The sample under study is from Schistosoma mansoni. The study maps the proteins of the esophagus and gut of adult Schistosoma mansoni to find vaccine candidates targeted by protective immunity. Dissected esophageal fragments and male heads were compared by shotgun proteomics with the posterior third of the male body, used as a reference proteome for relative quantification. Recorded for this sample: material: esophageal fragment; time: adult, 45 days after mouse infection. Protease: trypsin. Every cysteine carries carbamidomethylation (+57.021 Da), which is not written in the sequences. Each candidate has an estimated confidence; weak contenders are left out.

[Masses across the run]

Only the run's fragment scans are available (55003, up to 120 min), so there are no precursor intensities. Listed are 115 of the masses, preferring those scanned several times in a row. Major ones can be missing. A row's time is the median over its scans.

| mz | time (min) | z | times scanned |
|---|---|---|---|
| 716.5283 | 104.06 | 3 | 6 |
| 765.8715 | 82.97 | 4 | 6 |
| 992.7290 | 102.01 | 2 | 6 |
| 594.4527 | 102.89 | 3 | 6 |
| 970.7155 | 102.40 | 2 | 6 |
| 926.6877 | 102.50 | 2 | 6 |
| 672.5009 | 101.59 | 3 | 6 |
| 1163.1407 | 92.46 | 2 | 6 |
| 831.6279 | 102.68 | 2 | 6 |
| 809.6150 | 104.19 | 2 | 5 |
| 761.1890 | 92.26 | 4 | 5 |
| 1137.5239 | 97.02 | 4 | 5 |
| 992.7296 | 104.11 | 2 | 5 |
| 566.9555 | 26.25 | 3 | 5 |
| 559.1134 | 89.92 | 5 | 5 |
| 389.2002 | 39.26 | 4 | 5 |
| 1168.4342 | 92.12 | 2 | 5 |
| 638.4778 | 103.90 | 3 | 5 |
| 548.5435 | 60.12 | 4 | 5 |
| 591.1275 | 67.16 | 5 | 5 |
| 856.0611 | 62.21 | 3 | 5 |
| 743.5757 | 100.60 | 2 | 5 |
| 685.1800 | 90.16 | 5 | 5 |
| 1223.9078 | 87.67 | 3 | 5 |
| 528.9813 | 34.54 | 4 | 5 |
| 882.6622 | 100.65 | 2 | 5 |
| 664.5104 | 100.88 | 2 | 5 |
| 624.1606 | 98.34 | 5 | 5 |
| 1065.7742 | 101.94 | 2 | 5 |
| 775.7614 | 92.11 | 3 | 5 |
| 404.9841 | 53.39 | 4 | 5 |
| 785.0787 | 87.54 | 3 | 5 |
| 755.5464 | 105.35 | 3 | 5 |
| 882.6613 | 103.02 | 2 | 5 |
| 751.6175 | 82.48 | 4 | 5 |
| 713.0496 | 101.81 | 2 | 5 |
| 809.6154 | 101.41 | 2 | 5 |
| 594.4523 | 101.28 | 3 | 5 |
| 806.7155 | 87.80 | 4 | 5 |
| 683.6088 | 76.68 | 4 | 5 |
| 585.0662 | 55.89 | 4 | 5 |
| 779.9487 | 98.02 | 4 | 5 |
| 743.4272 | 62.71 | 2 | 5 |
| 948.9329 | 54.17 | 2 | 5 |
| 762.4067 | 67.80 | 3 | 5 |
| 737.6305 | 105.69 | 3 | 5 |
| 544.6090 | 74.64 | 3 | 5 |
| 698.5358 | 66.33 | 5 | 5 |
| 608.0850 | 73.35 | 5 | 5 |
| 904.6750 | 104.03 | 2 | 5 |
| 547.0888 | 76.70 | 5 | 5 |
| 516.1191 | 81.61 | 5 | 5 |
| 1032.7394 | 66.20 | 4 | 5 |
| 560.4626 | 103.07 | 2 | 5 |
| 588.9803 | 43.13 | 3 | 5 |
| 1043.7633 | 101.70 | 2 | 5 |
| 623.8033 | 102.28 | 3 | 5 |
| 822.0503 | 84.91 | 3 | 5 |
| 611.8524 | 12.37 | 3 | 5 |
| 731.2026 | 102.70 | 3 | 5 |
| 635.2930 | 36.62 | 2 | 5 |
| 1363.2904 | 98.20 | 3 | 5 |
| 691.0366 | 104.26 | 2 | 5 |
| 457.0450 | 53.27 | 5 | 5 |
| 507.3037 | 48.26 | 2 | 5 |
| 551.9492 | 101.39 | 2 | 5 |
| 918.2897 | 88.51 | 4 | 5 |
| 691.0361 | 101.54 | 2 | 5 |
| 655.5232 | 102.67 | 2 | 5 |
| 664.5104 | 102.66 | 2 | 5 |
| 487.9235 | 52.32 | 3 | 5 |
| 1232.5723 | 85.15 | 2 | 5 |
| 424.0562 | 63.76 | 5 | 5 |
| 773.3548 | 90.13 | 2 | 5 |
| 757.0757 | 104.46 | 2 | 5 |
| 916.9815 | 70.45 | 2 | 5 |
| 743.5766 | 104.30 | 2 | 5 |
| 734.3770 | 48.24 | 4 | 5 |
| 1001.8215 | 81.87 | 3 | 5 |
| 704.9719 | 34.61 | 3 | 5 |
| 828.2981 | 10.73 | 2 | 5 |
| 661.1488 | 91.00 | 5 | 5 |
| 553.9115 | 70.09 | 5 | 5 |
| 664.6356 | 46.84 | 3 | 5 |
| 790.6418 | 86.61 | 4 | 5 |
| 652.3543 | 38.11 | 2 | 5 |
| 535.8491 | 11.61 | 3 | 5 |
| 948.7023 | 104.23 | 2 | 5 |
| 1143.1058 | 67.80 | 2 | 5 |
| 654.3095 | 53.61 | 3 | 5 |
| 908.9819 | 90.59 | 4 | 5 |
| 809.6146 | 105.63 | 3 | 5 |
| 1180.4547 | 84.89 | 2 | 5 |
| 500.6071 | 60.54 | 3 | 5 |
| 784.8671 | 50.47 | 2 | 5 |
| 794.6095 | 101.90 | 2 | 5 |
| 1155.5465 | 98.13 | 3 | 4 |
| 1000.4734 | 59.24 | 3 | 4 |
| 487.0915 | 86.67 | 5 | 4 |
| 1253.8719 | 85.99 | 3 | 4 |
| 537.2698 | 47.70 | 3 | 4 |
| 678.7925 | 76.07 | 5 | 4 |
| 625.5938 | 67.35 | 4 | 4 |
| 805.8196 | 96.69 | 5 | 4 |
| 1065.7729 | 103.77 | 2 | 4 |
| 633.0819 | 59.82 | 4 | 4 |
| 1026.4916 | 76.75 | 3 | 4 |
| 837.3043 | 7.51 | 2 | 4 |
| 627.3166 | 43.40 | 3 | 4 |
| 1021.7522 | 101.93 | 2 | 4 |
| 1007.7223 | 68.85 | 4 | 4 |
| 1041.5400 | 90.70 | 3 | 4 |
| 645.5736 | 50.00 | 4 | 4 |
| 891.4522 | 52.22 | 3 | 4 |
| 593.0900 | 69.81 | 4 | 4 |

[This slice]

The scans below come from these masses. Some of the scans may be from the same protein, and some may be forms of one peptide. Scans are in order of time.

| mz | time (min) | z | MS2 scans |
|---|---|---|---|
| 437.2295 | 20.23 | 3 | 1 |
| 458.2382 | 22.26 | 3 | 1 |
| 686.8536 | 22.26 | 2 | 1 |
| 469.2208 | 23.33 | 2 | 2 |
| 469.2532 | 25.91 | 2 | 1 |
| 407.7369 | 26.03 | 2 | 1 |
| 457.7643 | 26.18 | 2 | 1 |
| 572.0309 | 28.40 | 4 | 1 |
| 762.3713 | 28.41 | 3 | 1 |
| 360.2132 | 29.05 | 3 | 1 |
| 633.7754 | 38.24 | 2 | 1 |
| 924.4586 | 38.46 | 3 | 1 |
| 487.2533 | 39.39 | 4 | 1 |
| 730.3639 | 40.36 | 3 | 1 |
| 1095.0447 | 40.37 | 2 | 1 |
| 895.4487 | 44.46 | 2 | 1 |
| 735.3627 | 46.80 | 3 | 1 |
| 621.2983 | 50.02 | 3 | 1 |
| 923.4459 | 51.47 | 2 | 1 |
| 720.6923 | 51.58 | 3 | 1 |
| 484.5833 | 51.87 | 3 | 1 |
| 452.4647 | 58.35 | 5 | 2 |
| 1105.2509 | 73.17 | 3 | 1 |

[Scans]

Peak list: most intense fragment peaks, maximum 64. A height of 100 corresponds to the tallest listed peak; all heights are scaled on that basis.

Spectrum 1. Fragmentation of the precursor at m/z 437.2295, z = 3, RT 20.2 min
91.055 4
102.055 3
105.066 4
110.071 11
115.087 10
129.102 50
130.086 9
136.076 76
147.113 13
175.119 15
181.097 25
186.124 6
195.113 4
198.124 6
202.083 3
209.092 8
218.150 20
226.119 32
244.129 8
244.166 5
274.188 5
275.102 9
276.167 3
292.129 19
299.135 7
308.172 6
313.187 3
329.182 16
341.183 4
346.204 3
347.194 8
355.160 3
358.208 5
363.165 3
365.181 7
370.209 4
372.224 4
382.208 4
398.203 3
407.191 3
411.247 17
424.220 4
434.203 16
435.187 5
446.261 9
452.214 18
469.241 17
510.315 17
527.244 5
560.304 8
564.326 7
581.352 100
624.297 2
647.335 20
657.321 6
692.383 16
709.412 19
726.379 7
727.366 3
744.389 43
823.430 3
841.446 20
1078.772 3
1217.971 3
Identified fragments: 147.113 y1; 218.150 y2; 347.194 y3; 446.261 y4; 560.304 y5; 647.335 y6; 744.389 y7; 841.446 y8; 244.129 b2; 341.183 b3; 469.241 b4; 129.102 y1-18; 130.086 y1-17; 329.182 y3-18; 726.379 y7-18; 727.366 y7-17; 823.430 y8-18; 226.119 b2-18; 452.214 b4-17; 313.187 a3; 299.135 int(PSN); 398.203 int(PSNV); 527.244 int(PSNVE); 624.297 int(PPSNVE); 102.055 Imm-E
Call: DKPQPPSNVEAK (prob. 0.99)
From: non-specific serine/threonine protein kinase (A0A5K4ELN3)

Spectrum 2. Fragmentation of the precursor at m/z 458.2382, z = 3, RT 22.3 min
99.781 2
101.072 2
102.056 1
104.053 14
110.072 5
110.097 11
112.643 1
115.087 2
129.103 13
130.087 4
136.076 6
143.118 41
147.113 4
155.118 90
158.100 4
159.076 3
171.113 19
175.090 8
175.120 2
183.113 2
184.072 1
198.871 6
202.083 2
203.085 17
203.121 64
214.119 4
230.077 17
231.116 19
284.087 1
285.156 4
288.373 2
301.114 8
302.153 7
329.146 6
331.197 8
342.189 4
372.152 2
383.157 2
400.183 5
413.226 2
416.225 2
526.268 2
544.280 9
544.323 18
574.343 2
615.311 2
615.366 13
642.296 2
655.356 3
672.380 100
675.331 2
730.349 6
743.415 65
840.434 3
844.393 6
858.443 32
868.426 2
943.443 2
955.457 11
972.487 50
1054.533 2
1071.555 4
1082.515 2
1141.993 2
Identified fragments: 147.113 y1; 331.197 y3; 544.323 y5; 672.380 y7; 743.415 y8; 858.443 y9; 972.487 y10; 1071.555 y11; 231.116 b2; 302.153 b3; 129.103 y1-18; 130.087 y1-17; 655.356 y7-17; 840.434 y9-18; 955.457 y10-17; 1054.533 y11-17; 203.121 a2; 143.118 int(AV-28); 171.113 int(AV); 175.090 int(MA-28); 202.083 int(ND-28); 203.085 int(MA); 214.119 int(VN); 230.077 int(ND); 285.156 int(AVN); 301.114 int(NDA); 329.146 int(VND); 342.189 int(GAGR); 400.183 int(AVND); 104.053 Imm-M
Call: VMAVNDAGAGRPSK (prob. 0.99)
From: non-specific serine/threonine protein kinase (A0A5K4ELN3)

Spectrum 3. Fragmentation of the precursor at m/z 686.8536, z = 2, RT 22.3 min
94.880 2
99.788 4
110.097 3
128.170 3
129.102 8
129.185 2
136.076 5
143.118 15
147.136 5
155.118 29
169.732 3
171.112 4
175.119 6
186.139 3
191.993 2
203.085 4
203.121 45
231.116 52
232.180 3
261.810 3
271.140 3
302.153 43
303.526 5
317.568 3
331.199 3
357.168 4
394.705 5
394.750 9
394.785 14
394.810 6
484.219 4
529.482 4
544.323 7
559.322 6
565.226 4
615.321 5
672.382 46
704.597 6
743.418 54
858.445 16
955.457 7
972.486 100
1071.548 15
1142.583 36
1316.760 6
The same neutral mass as scan 2, at another charge and at about the same time. Shared peaks include scan 2's b3, y3, y5, y7, y8, y9, y10 and y11.
Identified fragments: 331.199 y3; 544.323 y5; 672.382 y7; 743.418 y8; 858.445 y9; 972.486 y10; 1071.548 y11; 1142.583 y12; 231.116 b2; 302.153 b3; 129.102 y1-18; 955.457 y10-17; 203.121 a2; 143.118 int(AV-28); 171.112 int(AV); 203.085 int(MA)
Call: VMAVNDAGAGRPSK (prob. 0.99)
From: non-specific serine/threonine protein kinase (A0A5K4ELN3)

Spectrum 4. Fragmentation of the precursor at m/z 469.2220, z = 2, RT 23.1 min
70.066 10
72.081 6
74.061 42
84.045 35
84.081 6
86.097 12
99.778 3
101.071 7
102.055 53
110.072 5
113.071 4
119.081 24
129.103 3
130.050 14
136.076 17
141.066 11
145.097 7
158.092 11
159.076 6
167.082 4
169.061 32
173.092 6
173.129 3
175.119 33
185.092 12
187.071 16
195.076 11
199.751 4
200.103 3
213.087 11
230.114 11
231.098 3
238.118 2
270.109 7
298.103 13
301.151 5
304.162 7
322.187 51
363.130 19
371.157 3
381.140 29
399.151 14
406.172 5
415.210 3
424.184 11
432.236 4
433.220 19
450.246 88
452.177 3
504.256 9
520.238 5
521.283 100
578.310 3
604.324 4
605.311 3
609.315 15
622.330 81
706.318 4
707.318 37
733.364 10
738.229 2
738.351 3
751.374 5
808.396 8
Identified fragments: 175.119 y1; 322.187 y2; 450.246 y3; 521.283 y4; 622.330 y5; 751.374 y6; 808.396 y7; 187.071 b2; 158.092 y1-17; 432.236 y3-18; 433.220 y3-17; 504.256 y4-17; 604.324 y5-18; 733.364 y6-18; 169.061 b2-18; 298.103 b3-18; 399.151 b4-18; 102.055 a1; 159.076 a2; 145.097 int(TA-28); 173.092 int(TA); 200.103 int(AQ); 213.087 int(ET-18); 231.098 int(ET); 301.151 int(TAQ); 74.061 Imm-T; 84.045 Imm-E-18; 101.071 Imm-Q
Call: EGETAQFR (prob. 0.99)
From: non-specific serine/threonine protein kinase (A0A5K4ELN3)

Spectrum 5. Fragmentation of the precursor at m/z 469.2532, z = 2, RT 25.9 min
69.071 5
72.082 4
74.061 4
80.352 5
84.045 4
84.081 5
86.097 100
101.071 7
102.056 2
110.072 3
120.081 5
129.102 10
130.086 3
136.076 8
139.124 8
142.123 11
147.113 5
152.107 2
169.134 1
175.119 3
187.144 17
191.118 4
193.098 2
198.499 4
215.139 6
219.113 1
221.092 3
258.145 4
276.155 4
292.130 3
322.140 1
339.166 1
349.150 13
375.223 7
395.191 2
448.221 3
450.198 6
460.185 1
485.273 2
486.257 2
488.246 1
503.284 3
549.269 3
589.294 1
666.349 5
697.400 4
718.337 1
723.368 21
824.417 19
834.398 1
Identified fragments: 147.113 y1; 276.155 y2; 375.223 y3; 503.284 y4; 666.349 y5; 723.368 y6; 824.417 y7; 215.139 b2; 129.102 y1-18; 130.086 y1-17; 258.145 y2-18; 485.273 y4-18; 486.257 y4-17; 187.144 a2; 193.098 int(GY-28); 221.092 int(GY); 292.130 int(YQ); 322.140 int(TGY); 349.150 int(GYQ); 448.221 int(GYQV); 450.198 int(TGYQ); 72.082 Imm-V; 74.061 Imm-T; 84.045 Imm-E-18; 84.081 Imm-K-17; 86.097 Imm-L/I; 101.071 Imm-Q; 102.056 Imm-E; 136.076 Imm-Y
Call: ITGYQVEK (prob. 0.99)
From: non-specific serine/threonine protein kinase (A0A5K4ELN3)

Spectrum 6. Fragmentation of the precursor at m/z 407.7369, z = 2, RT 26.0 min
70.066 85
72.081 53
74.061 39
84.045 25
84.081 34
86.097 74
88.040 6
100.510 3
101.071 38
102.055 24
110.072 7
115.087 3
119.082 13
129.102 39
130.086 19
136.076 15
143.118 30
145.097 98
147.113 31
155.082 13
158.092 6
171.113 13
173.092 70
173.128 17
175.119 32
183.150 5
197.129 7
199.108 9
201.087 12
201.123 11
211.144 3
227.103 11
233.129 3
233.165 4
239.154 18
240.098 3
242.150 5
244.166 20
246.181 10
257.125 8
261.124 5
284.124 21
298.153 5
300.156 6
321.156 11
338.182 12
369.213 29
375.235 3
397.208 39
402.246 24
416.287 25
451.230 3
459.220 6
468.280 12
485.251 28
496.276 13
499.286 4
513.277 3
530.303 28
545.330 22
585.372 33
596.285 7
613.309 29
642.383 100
Identified fragments: 147.113 y1; 246.181 y2; 416.287 y4; 545.330 y5; 642.383 y6; 173.092 b2; 129.102 y1-18; 130.086 y1-17; 155.082 b2-18; 74.061 a1; 145.097 a2; 242.150 a3; 143.118 int(GL-28); 171.113 int(GL); 199.108 int(PE-28); 227.103 int(PE); 284.124 int(PEG); 300.156 int(EGL); 397.208 int(PEGL); 496.276 int(PEGLV); 70.066 Imm-P; 72.081 Imm-V; 84.045 Imm-E-18; 84.081 Imm-K-17; 86.097 Imm-L/I; 102.055 Imm-E
Call: TAPEGLVK (prob. 0.99)
From: non-specific serine/threonine protein kinase (A0A5K4ELN3)

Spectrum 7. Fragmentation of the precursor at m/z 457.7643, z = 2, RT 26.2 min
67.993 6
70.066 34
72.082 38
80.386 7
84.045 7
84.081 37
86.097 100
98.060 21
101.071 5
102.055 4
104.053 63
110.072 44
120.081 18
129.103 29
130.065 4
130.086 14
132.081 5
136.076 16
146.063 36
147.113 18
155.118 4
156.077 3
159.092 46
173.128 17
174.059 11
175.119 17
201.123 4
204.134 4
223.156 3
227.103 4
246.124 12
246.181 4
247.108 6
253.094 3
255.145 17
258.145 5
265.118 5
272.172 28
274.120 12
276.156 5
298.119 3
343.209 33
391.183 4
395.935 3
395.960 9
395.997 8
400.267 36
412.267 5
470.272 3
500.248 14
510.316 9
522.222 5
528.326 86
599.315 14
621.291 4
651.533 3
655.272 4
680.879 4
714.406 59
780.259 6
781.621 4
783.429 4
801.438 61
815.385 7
Identified fragments: 175.119 y1; 272.172 y2; 400.267 y3; 528.326 y4; 714.406 y5; 801.438 y6; 201.123 b2; 255.145 y2-17; 510.316 y4-18; 783.429 y6-18; 173.128 a2; 246.124 int(SW-28); 274.120 int(SW); 70.066 Imm-P; 84.045 Imm-Q-17; 84.081 Imm-K-17; 86.097 Imm-L/I; 101.071 Imm-Q; 159.092 Imm-W
Call: LSWQKPR (prob. 0.99)
From: non-specific serine/threonine protein kinase (A0A5K4ELN3)

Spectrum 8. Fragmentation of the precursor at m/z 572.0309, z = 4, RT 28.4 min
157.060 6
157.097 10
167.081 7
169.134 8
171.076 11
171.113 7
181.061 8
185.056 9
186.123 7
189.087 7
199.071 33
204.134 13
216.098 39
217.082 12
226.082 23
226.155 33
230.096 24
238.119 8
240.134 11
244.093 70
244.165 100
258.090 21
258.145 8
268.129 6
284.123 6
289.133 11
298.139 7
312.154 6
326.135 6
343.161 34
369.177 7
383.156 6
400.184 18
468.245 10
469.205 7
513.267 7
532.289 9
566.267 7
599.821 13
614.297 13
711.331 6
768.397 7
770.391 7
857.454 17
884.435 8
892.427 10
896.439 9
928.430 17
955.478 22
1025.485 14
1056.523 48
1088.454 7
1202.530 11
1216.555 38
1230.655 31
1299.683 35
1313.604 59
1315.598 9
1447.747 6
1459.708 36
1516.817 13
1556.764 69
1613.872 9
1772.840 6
Identified fragments: 244.165 y2; 532.289 y4; 857.454 y7; 599.821 y10(2+); 1299.683 y11; 1459.708 y12; 1556.764 y13; 1772.840 y15; 244.093 b2; 343.161 b3; 400.184 b4; 513.267 b5; 226.155 y2-18; 226.082 b2-18; 326.135 b3-17; 383.156 b4-17; 711.331 b7-18; 216.098 a2; 157.097 int(VG); 171.113 int(GL); 189.087 int(SE-28); 199.071 int(SE-18); 217.082 int(SE); 230.096 int(PC-28); 240.134 int(GLS-18); 258.090 int(PC); 258.145 int(GLS); 289.133 int(CK); 614.297 int(PVECK)
Call: NEVGLSEPCTANRPVECKPK (prob. 0.99)
From: non-specific serine/threonine protein kinase (A0A5K4ELN3)

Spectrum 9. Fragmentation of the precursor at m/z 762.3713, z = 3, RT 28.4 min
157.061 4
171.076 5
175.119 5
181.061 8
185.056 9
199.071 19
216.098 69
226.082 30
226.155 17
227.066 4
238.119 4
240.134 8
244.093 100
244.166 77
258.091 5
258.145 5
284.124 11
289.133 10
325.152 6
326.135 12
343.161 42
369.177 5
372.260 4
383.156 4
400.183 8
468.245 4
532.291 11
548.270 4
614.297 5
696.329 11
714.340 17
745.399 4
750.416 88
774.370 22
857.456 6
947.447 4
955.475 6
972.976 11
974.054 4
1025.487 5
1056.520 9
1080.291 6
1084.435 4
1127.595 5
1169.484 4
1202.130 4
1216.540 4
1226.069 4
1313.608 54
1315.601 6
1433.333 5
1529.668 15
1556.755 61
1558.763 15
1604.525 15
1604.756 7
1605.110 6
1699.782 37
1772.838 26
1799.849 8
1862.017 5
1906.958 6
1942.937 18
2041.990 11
Same neutral mass as scan 8, at another charge and at about the same time. Shared peaks include that scan's b2, b3, b4, y2, y4, y7, y13 and y15.
Identified fragments: 244.166 y2; 372.260 y3; 532.291 y4; 857.456 y7; 1127.595 y9; 1556.755 y13; 1772.838 y15; 1942.937 y17; 244.093 b2; 343.161 b3; 400.183 b4; 226.155 y2-18; 226.082 b2-18; 227.066 b2-17; 325.152 b3-18; 326.135 b3-17; 383.156 b4-17; 216.098 a2; 240.134 int(GLS-18); 258.091 int(PC); 258.145 int(GLS); 289.133 int(CK); 614.297 int(PVECK)
Call: NEVGLSEPCTANRPVECKPK (prob. 0.99)
From: non-specific serine/threonine protein kinase (A0A5K4ELN3)

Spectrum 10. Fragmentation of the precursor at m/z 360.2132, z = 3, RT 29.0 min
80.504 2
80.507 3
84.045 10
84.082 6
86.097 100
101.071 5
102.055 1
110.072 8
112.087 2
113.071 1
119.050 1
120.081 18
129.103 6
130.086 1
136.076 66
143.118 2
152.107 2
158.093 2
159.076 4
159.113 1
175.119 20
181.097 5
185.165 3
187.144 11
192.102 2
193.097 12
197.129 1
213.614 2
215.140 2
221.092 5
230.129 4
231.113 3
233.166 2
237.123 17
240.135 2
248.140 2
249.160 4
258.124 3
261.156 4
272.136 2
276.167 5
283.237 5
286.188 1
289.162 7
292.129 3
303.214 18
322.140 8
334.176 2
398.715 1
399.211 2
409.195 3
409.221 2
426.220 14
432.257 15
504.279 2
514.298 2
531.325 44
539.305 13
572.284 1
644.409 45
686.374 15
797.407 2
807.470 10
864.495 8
Identified fragments: 175.119 y1; 303.214 y2; 432.257 y3; 531.325 y4; 644.409 y5; 807.470 y6; 864.495 y7; 215.140 b2; 158.093 y1-17; 286.188 y2-17; 514.298 y4-17; 197.129 b2-18; 187.144 a2; 159.076 int(TG); 193.097 int(GY-28); 221.092 int(GY); 322.140 int(TGY); 334.176 int(GYL); 84.045 Imm-E-18; 84.082 Imm-K-17; 86.097 Imm-L/I; 102.055 Imm-E; 112.087 Imm-R-17; 136.076 Imm-Y
Call: ITGYLVEKR (prob. 0.50); ITGYIVEKR (prob. 0.50)
Leucine and isoleucine cannot be told apart here.
From: non-specific serine/threonine protein kinase (A0A5K4ELN3)

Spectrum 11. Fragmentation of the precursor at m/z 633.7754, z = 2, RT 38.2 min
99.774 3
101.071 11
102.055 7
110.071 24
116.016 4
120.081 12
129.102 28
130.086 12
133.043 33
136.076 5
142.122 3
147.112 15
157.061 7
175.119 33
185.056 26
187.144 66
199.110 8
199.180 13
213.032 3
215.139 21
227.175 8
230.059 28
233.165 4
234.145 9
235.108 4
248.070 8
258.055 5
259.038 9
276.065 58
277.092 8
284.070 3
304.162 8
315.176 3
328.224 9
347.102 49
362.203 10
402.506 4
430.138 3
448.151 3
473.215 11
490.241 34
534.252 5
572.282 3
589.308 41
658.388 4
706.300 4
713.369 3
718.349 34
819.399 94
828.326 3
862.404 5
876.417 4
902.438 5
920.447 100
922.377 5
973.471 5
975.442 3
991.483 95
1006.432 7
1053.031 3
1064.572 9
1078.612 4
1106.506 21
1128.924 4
Identified fragments: 175.119 y1; 304.162 y2; 490.241 y3; 589.308 y4; 718.349 y5; 819.399 y6; 920.447 y7; 991.483 y8; 1106.506 y9; 276.065 b2; 347.102 b3; 448.151 b4; 473.215 y3-17; 572.282 y4-17; 902.438 y7-18; 973.471 y8-18; 258.055 b2-18; 430.138 b4-18; 133.043 a1; 248.070 a2; 102.055 Imm-E
Call: CDATTEVWER (prob. 0.99)
From: non-specific serine/threonine protein kinase (A0A5K4ELN3)

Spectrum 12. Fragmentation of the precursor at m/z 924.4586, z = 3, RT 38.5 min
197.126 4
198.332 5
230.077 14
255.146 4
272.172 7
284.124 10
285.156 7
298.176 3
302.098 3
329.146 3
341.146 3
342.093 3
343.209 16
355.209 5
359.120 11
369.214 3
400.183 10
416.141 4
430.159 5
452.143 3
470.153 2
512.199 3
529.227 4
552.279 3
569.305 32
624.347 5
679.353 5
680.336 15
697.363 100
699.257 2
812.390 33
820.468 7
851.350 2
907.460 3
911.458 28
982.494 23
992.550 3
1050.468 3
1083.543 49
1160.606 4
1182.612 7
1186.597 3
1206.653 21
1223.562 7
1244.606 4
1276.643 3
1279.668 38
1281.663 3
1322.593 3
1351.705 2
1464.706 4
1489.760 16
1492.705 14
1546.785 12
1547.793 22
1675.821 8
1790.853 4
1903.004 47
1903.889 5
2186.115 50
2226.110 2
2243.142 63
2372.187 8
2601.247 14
Identified fragments: 272.172 y2; 343.209 y3; 569.305 y5; 697.363 y6; 812.390 y7; 911.458 y8; 982.494 y9; 1083.543 y10; 1182.612 y11; 1279.668 y12; 1903.004 y18; 2186.115 y21; 2243.142 y22; 2372.187 y23; 1186.597 y23(2+); 2601.247 y25; 285.156 b3; 400.183 b4; 529.227 b5; 1223.562 b12; 1492.705 b15; 255.146 y2-17; 552.279 y5-17; 679.353 y6-18; 680.336 y6-17; 2226.110 y22-17; 512.199 b5-17; 851.350 b9-18; 1464.706 a15; 230.077 int(ND); 284.124 int(EGP); 298.176 int(PVT); 302.098 int(DEG); 329.146 int(VND); 341.146 int(DQP); 355.209 int(PTR); 359.120 int(NDE); 369.214 int(TAPV); 416.141 int(NDEG); 624.347 int(PTRPTA)
Call: AVNDEGPGEPTRPTAPVTAVDQPEAPR (prob. 0.99)
From: non-specific serine/threonine protein kinase (A0A5K4ELN3)

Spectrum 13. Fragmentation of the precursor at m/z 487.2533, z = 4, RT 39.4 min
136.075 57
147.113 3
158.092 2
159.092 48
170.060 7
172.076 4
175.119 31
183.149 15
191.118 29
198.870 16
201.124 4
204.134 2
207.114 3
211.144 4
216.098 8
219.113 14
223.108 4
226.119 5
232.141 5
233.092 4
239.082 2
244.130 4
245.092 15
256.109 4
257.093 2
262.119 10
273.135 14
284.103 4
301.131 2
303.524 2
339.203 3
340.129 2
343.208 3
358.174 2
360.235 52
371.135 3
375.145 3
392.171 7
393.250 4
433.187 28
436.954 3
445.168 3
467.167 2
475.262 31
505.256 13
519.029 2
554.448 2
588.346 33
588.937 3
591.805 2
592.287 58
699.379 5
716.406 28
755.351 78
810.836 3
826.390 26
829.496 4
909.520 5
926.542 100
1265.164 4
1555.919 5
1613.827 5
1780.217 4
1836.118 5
Identified fragments: 175.119 y1; 360.235 y3; 475.262 y4; 159.092 y4(3+); 588.346 y5; 716.406 y6; 829.496 y7; 926.542 y8; 262.119 b2; 158.092 y1-17; 343.208 y3-17; 699.379 y6-17; 909.520 y8-17; 245.092 b2-17; 183.149 int(PI-28); 211.144 int(PI); 216.098 int(SQ); 244.130 int(DK); 273.135 int(NW-28); 301.131 int(NW); 339.203 int(PIQ); 358.174 int(NDK); 445.168 int(SQND)
Call: FNWSQNDKPIQIDGKR (prob. 0.99)
From: non-specific serine/threonine protein kinase (A0A5K4ELN3)

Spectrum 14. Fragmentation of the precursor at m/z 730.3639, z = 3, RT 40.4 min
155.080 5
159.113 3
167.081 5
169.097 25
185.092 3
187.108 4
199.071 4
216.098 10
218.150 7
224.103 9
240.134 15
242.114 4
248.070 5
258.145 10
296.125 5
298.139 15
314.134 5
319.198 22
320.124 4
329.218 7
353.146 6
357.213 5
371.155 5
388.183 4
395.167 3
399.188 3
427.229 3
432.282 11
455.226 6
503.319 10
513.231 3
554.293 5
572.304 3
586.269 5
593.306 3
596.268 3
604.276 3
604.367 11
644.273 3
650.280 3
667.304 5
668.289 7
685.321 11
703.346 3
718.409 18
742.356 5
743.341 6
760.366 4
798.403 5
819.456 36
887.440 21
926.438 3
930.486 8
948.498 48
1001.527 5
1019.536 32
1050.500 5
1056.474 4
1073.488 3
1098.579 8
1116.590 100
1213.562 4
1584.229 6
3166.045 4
Identified fragments: 218.150 y2; 319.198 y3; 432.282 y4; 503.319 y5; 604.367 y6; 718.409 y7; 819.456 y8; 948.498 y9; 1019.536 y10; 1116.590 y11; 187.108 b2; 258.145 b3; 357.213 b4; 572.304 b6; 703.346 b7; 760.366 b8; 1073.488 b11; 930.486 y9-18; 1001.527 y10-18; 1098.579 y11-18; 169.097 b2-18; 240.134 b3-18; 554.293 b6-18; 742.356 b8-18; 743.341 b8-17; 926.438 b10-18; 1056.474 b11-17; 159.113 a2; 329.218 a4; 155.080 int(GP); 167.081 int(PS-18); 185.092 int(PS); 216.098 int(NT); 224.103 int(GPS-18); 242.114 int(GPS); 296.125 int(PSE-18); 298.139 int(EPA); 314.134 int(PSE); 371.155 int(GPSE); 388.183 int(TNTA); 399.188 int(PAET); 513.231 int(PAETN)
Call: VSAVNTMGPSEPAETNTAITAK (prob. 0.99)
From: non-specific serine/threonine protein kinase (A0A5K4ELN3)

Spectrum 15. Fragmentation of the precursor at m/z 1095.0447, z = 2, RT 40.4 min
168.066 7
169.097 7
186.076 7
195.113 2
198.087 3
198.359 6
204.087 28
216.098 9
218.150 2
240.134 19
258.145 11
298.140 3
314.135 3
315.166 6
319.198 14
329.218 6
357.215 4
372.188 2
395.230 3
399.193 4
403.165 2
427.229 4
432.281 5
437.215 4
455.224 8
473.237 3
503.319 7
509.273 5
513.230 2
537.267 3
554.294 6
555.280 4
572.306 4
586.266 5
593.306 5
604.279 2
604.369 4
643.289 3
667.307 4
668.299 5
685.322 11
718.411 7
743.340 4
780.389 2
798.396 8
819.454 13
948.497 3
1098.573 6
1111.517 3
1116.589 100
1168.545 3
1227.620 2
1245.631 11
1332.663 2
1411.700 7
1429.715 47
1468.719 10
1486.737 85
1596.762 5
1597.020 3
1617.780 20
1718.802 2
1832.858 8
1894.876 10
The same neutral mass as scan 14, in a different charge state and at about the same time. The peaks in common include that scan's y3, y4, y5, y6, y7, y8, y9 and y11.
Identified fragments: 218.150 y2; 319.198 y3; 432.281 y4; 503.319 y5; 604.369 y6; 718.411 y7; 819.454 y8; 948.497 y9; 1116.589 y11; 1245.631 y12; 1332.663 y13; 1429.715 y14; 1486.737 y15; 1617.780 y16; 1832.858 y18; 258.145 b3; 357.215 b4; 572.306 b6; 1098.573 y11-18; 1227.620 y12-18; 1411.700 y14-18; 1468.719 y15-18; 169.097 b2-18; 240.134 b3-18; 554.294 b6-18; 555.280 b6-17; 743.340 b8-17; 329.218 a4; 198.087 int(NT-18); 216.098 int(NT); 298.140 int(EPA); 314.135 int(PSE); 315.166 int(VNT); 372.188 int(SAVN); 513.230 int(PAETN)
Call: VSAVNTMGPSEPAETNTAITAK (prob. 0.99)
From: non-specific serine/threonine protein kinase (A0A5K4ELN3)

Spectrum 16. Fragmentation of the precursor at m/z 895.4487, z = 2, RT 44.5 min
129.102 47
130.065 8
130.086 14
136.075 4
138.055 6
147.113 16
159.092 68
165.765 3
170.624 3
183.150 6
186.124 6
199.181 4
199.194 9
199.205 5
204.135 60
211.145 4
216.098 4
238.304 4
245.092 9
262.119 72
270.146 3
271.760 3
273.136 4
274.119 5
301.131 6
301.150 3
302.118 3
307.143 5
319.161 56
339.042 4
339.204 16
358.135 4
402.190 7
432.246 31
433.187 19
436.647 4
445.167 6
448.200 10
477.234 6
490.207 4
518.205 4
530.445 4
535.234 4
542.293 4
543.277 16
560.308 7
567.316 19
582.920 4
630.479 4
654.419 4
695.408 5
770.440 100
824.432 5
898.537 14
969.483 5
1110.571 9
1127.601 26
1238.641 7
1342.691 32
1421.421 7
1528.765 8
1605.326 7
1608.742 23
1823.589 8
Relative to scan 13, the neutral mass is about 156.10 Da lighter. The peaks in common include scan 13's b2. Moved by the same mass: that scan's y3 to 204.135 (y2 here), y4 to 319.161 (y3 here), y5 to 432.246 (y4 here), y6 to 560.308 (y5 here), y8 to 770.440 (y7 here).
Identified fragments: 147.113 y1; 204.135 y2; 319.161 y3; 432.246 y4; 560.308 y5; 770.440 y7; 898.537 y8; 1127.601 y10; 1342.691 y12; 1528.765 y13; 262.119 b2; 448.200 b3; 535.234 b4; 129.102 y1-18; 130.086 y1-17; 186.124 y2-18; 301.150 y3-18; 542.293 y5-18; 543.277 y5-17; 1110.571 y10-17; 1238.641 y11-17; 245.092 b2-17; 518.205 b4-17; 183.150 int(PI-28); 211.145 int(PI); 216.098 int(SQ); 273.136 int(NW-28); 274.119 int(WS); 301.131 int(NW); 339.204 int(PIQ); 358.135 int(QND); 445.167 int(SQND); 567.316 int(PIQID); 159.092 Imm-W
Call: FNWSQNDKPIQIDGK (prob. 0.99)
From: non-specific serine/threonine protein kinase (A0A5K4ELN3)

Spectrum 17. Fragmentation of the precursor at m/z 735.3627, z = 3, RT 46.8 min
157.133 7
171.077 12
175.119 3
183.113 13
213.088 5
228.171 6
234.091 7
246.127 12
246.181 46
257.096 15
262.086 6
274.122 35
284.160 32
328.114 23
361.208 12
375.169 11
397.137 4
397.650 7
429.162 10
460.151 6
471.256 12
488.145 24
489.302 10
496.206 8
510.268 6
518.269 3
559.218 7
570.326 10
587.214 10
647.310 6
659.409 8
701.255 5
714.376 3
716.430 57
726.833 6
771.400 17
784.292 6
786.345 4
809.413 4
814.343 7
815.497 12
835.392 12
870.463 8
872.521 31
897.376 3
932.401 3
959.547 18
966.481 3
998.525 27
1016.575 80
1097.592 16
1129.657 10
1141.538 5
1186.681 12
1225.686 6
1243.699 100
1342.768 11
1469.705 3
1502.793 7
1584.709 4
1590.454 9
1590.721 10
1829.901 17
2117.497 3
Identified fragments: 246.181 y2; 361.208 y3; 489.302 y4; 659.409 y6; 716.430 y7; 815.497 y8; 872.521 y9; 959.547 y10; 1016.575 y11; 1129.657 y12; 1186.681 y13; 1243.699 y14; 1342.768 y15; 1502.793 y16; 809.413 y17(2+); 1829.901 y19; 274.122 b2; 375.169 b3; 228.171 y2-18; 1225.686 y14-18; 246.127 a2; 213.088 int(PD); 234.091 int(CT-28); 262.086 int(CT); 328.114 int(PDD); 429.162 int(TPDD); 488.145 int(PDDC); 587.214 int(PDDCV)
Call: ICTPDDCVGGLGSGVGGLKDVK (prob. 0.99)
From: non-specific serine/threonine protein kinase (A0A5K4ELN3)

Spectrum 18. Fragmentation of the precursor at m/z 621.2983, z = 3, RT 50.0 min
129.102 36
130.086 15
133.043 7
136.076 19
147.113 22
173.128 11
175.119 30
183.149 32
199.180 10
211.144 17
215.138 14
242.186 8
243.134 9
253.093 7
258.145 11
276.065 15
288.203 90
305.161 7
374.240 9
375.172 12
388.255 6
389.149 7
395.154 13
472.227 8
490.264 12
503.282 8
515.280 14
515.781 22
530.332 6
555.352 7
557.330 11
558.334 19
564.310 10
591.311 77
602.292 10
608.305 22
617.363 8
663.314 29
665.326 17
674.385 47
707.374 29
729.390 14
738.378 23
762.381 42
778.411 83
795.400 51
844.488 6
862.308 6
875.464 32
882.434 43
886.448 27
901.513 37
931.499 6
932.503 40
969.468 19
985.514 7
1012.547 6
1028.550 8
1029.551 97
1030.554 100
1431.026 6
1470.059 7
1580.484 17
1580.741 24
Compared with scan 17, this peptide measures about 342.19 Da lighter. The peaks in common include scan 17's b3. Shifted by that mass: that scan's y4 to 147.113 (y1 here), y7 to 374.240 (y4 here), y9 to 530.332 (y6 here), y10 to 617.363 (y7 here), y11 to 674.385 (y8 here).
Identified fragments: 147.113 y1; 374.240 y4; 530.332 y6; 617.363 y7; 674.385 y8; 844.488 y10; 901.513 y11; 375.172 b3; 472.227 b4; 862.308 b7; 129.102 y1-18; 130.086 y1-17; 242.186 y2-18; 133.043 Imm-C(cam)
Call: ICTPDDCVGGLGSGVGGLK (prob. 0.90)
From: non-specific serine/threonine protein kinase (A0A5K4ELN3)
Apparently also in the isolation window: IIEHDVALSSGFTSDLR/3 at m/z 620.66, with 175.119 y1; 288.203 y2; 490.264 y4; 591.311 y5; 608.305 b5; 707.374 b6; 738.378 y6; 778.411 b7; 795.400 y7; 882.434 y8; 969.468 y9

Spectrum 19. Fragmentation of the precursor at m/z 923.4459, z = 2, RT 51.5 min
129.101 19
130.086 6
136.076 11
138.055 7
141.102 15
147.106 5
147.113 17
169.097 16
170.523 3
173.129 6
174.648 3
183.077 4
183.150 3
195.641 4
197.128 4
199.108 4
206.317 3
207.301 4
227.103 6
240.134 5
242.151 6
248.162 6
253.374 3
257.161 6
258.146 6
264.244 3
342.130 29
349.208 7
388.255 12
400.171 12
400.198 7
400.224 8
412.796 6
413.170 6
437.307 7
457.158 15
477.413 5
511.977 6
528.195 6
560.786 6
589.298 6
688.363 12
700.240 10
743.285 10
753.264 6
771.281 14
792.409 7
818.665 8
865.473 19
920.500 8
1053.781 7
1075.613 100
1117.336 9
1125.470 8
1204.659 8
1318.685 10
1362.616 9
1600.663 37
Identified fragments: 147.113 y1; 388.255 y3; 865.473 y7; 1075.613 y9; 1204.659 y10; 169.097 b2; 413.170 b4; 528.195 b5; 771.281 b8; 129.101 y1-18; 130.086 y1-17; 257.161 y2-18; 258.146 y2-17; 753.264 b8-18; 141.102 a2; 743.285 a8; 199.108 int(PE-28); 227.103 int(PE); 242.151 int(LQ); 342.130 int(PED); 457.158 int(PEDD); 589.298 int(PITNY); 688.363 int(PITNYV); 136.076 Imm-Y
Call: APEDDGGEPITNYVLQK (prob. 0.99)
From: non-specific serine/threonine protein kinase (A0A5K4ELN3)

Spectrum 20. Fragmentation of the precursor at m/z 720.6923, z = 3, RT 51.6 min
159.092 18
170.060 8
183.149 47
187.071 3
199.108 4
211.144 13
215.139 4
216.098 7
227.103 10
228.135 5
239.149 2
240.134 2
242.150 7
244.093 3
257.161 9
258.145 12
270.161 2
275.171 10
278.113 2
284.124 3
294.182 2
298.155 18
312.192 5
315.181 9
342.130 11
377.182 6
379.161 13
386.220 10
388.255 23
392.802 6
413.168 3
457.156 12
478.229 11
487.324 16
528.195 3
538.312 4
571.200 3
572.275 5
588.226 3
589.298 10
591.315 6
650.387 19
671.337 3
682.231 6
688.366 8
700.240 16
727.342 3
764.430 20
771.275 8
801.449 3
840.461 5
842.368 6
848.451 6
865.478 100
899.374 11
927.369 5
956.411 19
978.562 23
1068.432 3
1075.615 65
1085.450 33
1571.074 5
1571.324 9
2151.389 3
Relative to scan 19, this peptide measures about 314.18 Da heavier. The peaks in common include scan 19's y3, y7 and y9. Shifted by that mass: scan 19's b4 to 727.342 (b6 here), b5 to 842.368 (b7 here), b8 to 1085.450 (b10 here).
Identified fragments: 275.171 y2; 388.255 y3; 487.324 y4; 650.387 y5; 764.430 y6; 865.478 y7; 978.562 y8; 1075.615 y9; 538.312 y9(2+); 315.181 b2; 386.220 b3; 727.342 b6; 842.368 b7; 956.411 b9; 1085.450 b10; 257.161 y2-18; 258.145 y2-17; 848.451 y7-17; 298.155 b2-17; 1068.432 b10-17; 183.149 int(PI-28); 187.071 int(GE); 199.108 int(PE-28); 211.144 int(PI); 215.139 int(IT); 216.098 int(TN); 227.103 int(PE); 242.150 int(LQ); 244.093 int(GGE); 278.113 int(NY); 284.124 int(GEP); 294.182 int(PIT-18); 312.192 int(PIT); 342.130 int(PED); 377.182 int(NYV); 379.161 int(TNY); 413.168 int(APED); 457.156 int(PEDD); 478.229 int(TNYV); 571.200 int(PEDDGG); 589.298 int(PITNY); 688.366 int(PITNYV); 159.092 Imm-W
Call: WKAPEDDGGEPITNYVLQK (prob. 0.99)
From: non-specific serine/threonine protein kinase (A0A5K4ELN3)

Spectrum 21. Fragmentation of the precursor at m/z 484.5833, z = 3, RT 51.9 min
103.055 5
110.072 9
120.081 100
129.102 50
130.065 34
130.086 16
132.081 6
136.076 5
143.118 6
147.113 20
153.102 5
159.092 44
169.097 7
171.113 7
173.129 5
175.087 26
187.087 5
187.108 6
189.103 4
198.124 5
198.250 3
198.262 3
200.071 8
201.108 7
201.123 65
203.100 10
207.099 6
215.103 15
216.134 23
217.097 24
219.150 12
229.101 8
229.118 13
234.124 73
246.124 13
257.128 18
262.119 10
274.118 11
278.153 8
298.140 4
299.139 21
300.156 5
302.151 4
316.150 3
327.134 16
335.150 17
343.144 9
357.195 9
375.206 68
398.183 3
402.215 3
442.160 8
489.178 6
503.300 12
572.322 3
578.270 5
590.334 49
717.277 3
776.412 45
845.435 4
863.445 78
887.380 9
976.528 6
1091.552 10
Identified fragments: 147.113 y1; 278.153 y2; 375.206 y3; 503.300 y4; 590.334 y5; 776.412 y6; 863.445 y7; 976.528 y8; 1091.552 y9; 262.119 b2; 129.102 y1-18; 130.086 y1-17; 357.195 y3-18; 572.322 y5-18; 845.435 y7-18; 234.124 a2; 173.129 int(LS-28); 187.108 int(VD-28); 198.124 int(SK-18); 201.108 int(PM-28); 201.123 int(LS); 215.103 int(VD); 216.134 int(SK); 229.101 int(PM); 229.118 int(DL); 246.124 int(SW-28); 274.118 int(SW); 298.140 int(DLS-18); 316.150 int(DLS); 402.215 int(WSK); 120.081 Imm-F; 159.092 Imm-W
Call: NFVDLSWSKPMK (prob. 0.99)
From: non-specific serine/threonine protein kinase (A0A5K4ELN3)

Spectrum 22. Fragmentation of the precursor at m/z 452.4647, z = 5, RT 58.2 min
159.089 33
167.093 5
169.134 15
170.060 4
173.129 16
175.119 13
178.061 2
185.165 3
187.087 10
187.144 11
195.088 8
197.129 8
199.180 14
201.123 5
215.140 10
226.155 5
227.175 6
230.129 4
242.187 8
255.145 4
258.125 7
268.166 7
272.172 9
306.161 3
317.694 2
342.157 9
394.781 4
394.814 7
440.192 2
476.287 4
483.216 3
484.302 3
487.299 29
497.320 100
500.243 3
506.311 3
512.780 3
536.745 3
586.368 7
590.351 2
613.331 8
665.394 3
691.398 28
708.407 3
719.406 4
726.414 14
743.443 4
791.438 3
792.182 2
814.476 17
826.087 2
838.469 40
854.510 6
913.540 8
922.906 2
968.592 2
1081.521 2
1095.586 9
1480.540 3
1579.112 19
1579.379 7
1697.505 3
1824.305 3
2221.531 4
Identified fragments: 175.119 y1; 272.172 y2; 497.320 y4; 317.694 y5(2+); 691.398 y6; 838.469 y7; 512.780 y8(2+); 1095.586 y9; 242.187 b2; 613.331 b6; 726.414 b7; 854.510 b8; 484.302 b9(2+); 255.145 y2-17; 708.407 b7-18; 167.093 int(GH-28); 169.134 int(PV-28); 195.088 int(GH); 197.129 int(PV); 226.155 int(PK); 230.129 int(AW-28); 258.125 int(AW); 268.166 int(PVA); 342.157 int(FGH); 159.089 Imm-W
Call: LKAGQDLKLPVAWFGHPKPR (prob. 0.99)
From: non-specific serine/threonine protein kinase (A0A5K4ELN3)

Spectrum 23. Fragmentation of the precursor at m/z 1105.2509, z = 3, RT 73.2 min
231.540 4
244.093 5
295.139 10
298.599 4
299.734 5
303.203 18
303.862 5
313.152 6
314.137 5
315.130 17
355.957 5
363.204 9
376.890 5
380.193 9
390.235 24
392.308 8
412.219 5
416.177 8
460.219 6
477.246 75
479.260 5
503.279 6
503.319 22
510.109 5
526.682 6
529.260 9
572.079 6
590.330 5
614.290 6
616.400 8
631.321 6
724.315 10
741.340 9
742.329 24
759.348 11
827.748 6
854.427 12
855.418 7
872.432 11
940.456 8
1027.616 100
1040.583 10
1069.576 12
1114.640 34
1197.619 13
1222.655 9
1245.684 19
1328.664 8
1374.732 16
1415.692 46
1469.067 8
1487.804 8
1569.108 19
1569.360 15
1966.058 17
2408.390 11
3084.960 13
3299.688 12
Identified fragments: 303.203 y3; 390.235 y4; 503.319 y5; 616.400 y6; 1027.616 y11; 1114.640 y12; 1245.684 y13; 1374.732 y14; 1487.804 y15; 1966.058 y21; 759.348 b7; 872.432 b8; 741.340 b7-18; 742.329 b7-17; 854.427 b8-18; 855.418 b8-17; 244.093 int(NE); 313.152 int(PGGT); 315.130 int(NEA); 363.204 int(PPPA); 380.193 int(PPAN); 412.219 int(PGGTV); 416.177 int(TNEA); 477.246 int(PPPAN); 479.260 int(PGPGGL)
Call: ITETNEALPPPANPGPGGLLEMSPGGTVILSVGK (prob. 0.90)
From: non-specific serine/threonine protein kinase (A0A5K4ELN3)

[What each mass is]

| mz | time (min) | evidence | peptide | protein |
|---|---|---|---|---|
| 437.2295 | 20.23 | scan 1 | DKPQPPSNVEAK | non-specific serine/threonine protein kinase (A0A5K4ELN3) |
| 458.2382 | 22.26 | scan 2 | VMAVNDAGAGRPSK | non-specific serine/threonine protein kinase (A0A5K4ELN3) |
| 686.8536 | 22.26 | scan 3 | VMAVNDAGAGRPSK | non-specific serine/threonine protein kinase (A0A5K4ELN3) |
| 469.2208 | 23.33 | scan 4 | EGETAQFR | non-specific serine/threonine protein kinase (A0A5K4ELN3) |
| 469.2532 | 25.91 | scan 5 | ITGYQVEK | non-specific serine/threonine protein kinase (A0A5K4ELN3) |
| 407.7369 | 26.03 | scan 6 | TAPEGLVK | non-specific serine/threonine protein kinase (A0A5K4ELN3) |
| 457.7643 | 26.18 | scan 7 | LSWQKPR | non-specific serine/threonine protein kinase (A0A5K4ELN3) |
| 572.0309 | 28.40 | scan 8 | NEVGLSEPCTANRPVECKPK | non-specific serine/threonine protein kinase (A0A5K4ELN3) |
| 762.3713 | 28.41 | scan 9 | NEVGLSEPCTANRPVECKPK | non-specific serine/threonine protein kinase (A0A5K4ELN3) |
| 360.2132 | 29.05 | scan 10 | ITGYLVEKR (I or L uncertain) | non-specific serine/threonine protein kinase (A0A5K4ELN3) |
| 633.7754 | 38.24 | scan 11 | CDATTEVWER | non-specific serine/threonine protein kinase (A0A5K4ELN3) |
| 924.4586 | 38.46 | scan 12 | AVNDEGPGEPTRPTAPVTAVDQPEAPR | non-specific serine/threonine protein kinase (A0A5K4ELN3) |
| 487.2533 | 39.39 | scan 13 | FNWSQNDKPIQIDGKR | non-specific serine/threonine protein kinase (A0A5K4ELN3) |
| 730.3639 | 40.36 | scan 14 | VSAVNTMGPSEPAETNTAITAK | non-specific serine/threonine protein kinase (A0A5K4ELN3) |
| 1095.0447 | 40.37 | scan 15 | VSAVNTMGPSEPAETNTAITAK | non-specific serine/threonine protein kinase (A0A5K4ELN3) |
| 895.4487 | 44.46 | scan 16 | FNWSQNDKPIQIDGK | non-specific serine/threonine protein kinase (A0A5K4ELN3) |
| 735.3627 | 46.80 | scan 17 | ICTPDDCVGGLGSGVGGLKDVK | non-specific serine/threonine protein kinase (A0A5K4ELN3) |
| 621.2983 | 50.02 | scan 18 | ICTPDDCVGGLGSGVGGLK | non-specific serine/threonine protein kinase (A0A5K4ELN3) |
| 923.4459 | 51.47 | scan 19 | APEDDGGEPITNYVLQK | non-specific serine/threonine protein kinase (A0A5K4ELN3) |
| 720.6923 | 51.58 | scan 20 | WKAPEDDGGEPITNYVLQK | non-specific serine/threonine protein kinase (A0A5K4ELN3) |
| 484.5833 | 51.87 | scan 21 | NFVDLSWSKPMK | non-specific serine/threonine protein kinase (A0A5K4ELN3) |
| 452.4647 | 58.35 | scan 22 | LKAGQDLKLPVAWFGHPKPR | non-specific serine/threonine protein kinase (A0A5K4ELN3) |
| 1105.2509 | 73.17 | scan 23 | ITETNEALPPPANPGPGGLLEMSPGGTVILSVGK | non-specific serine/threonine protein kinase (A0A5K4ELN3) |

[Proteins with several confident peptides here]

- Scans 1, 2, 3, 4, 5, 6, 7, 8, 9, 10, 11, 12, 13, 14, 15, 16, 17, 18, 19, 20, 21, 22 and 23: 20 peptides of non-specific serine/threonine protein kinase (A0A5K4ELN3). These scans cover residues 2513-2520, 2543-2562, 2580-2591, 2597-2605, 2667-2678, 2708-2717, 2742-2763, 2842-2855, 2887-2893, 2900-2907, 2931-2938, 2941-3059 and 3112-3130 of its 6393 residues.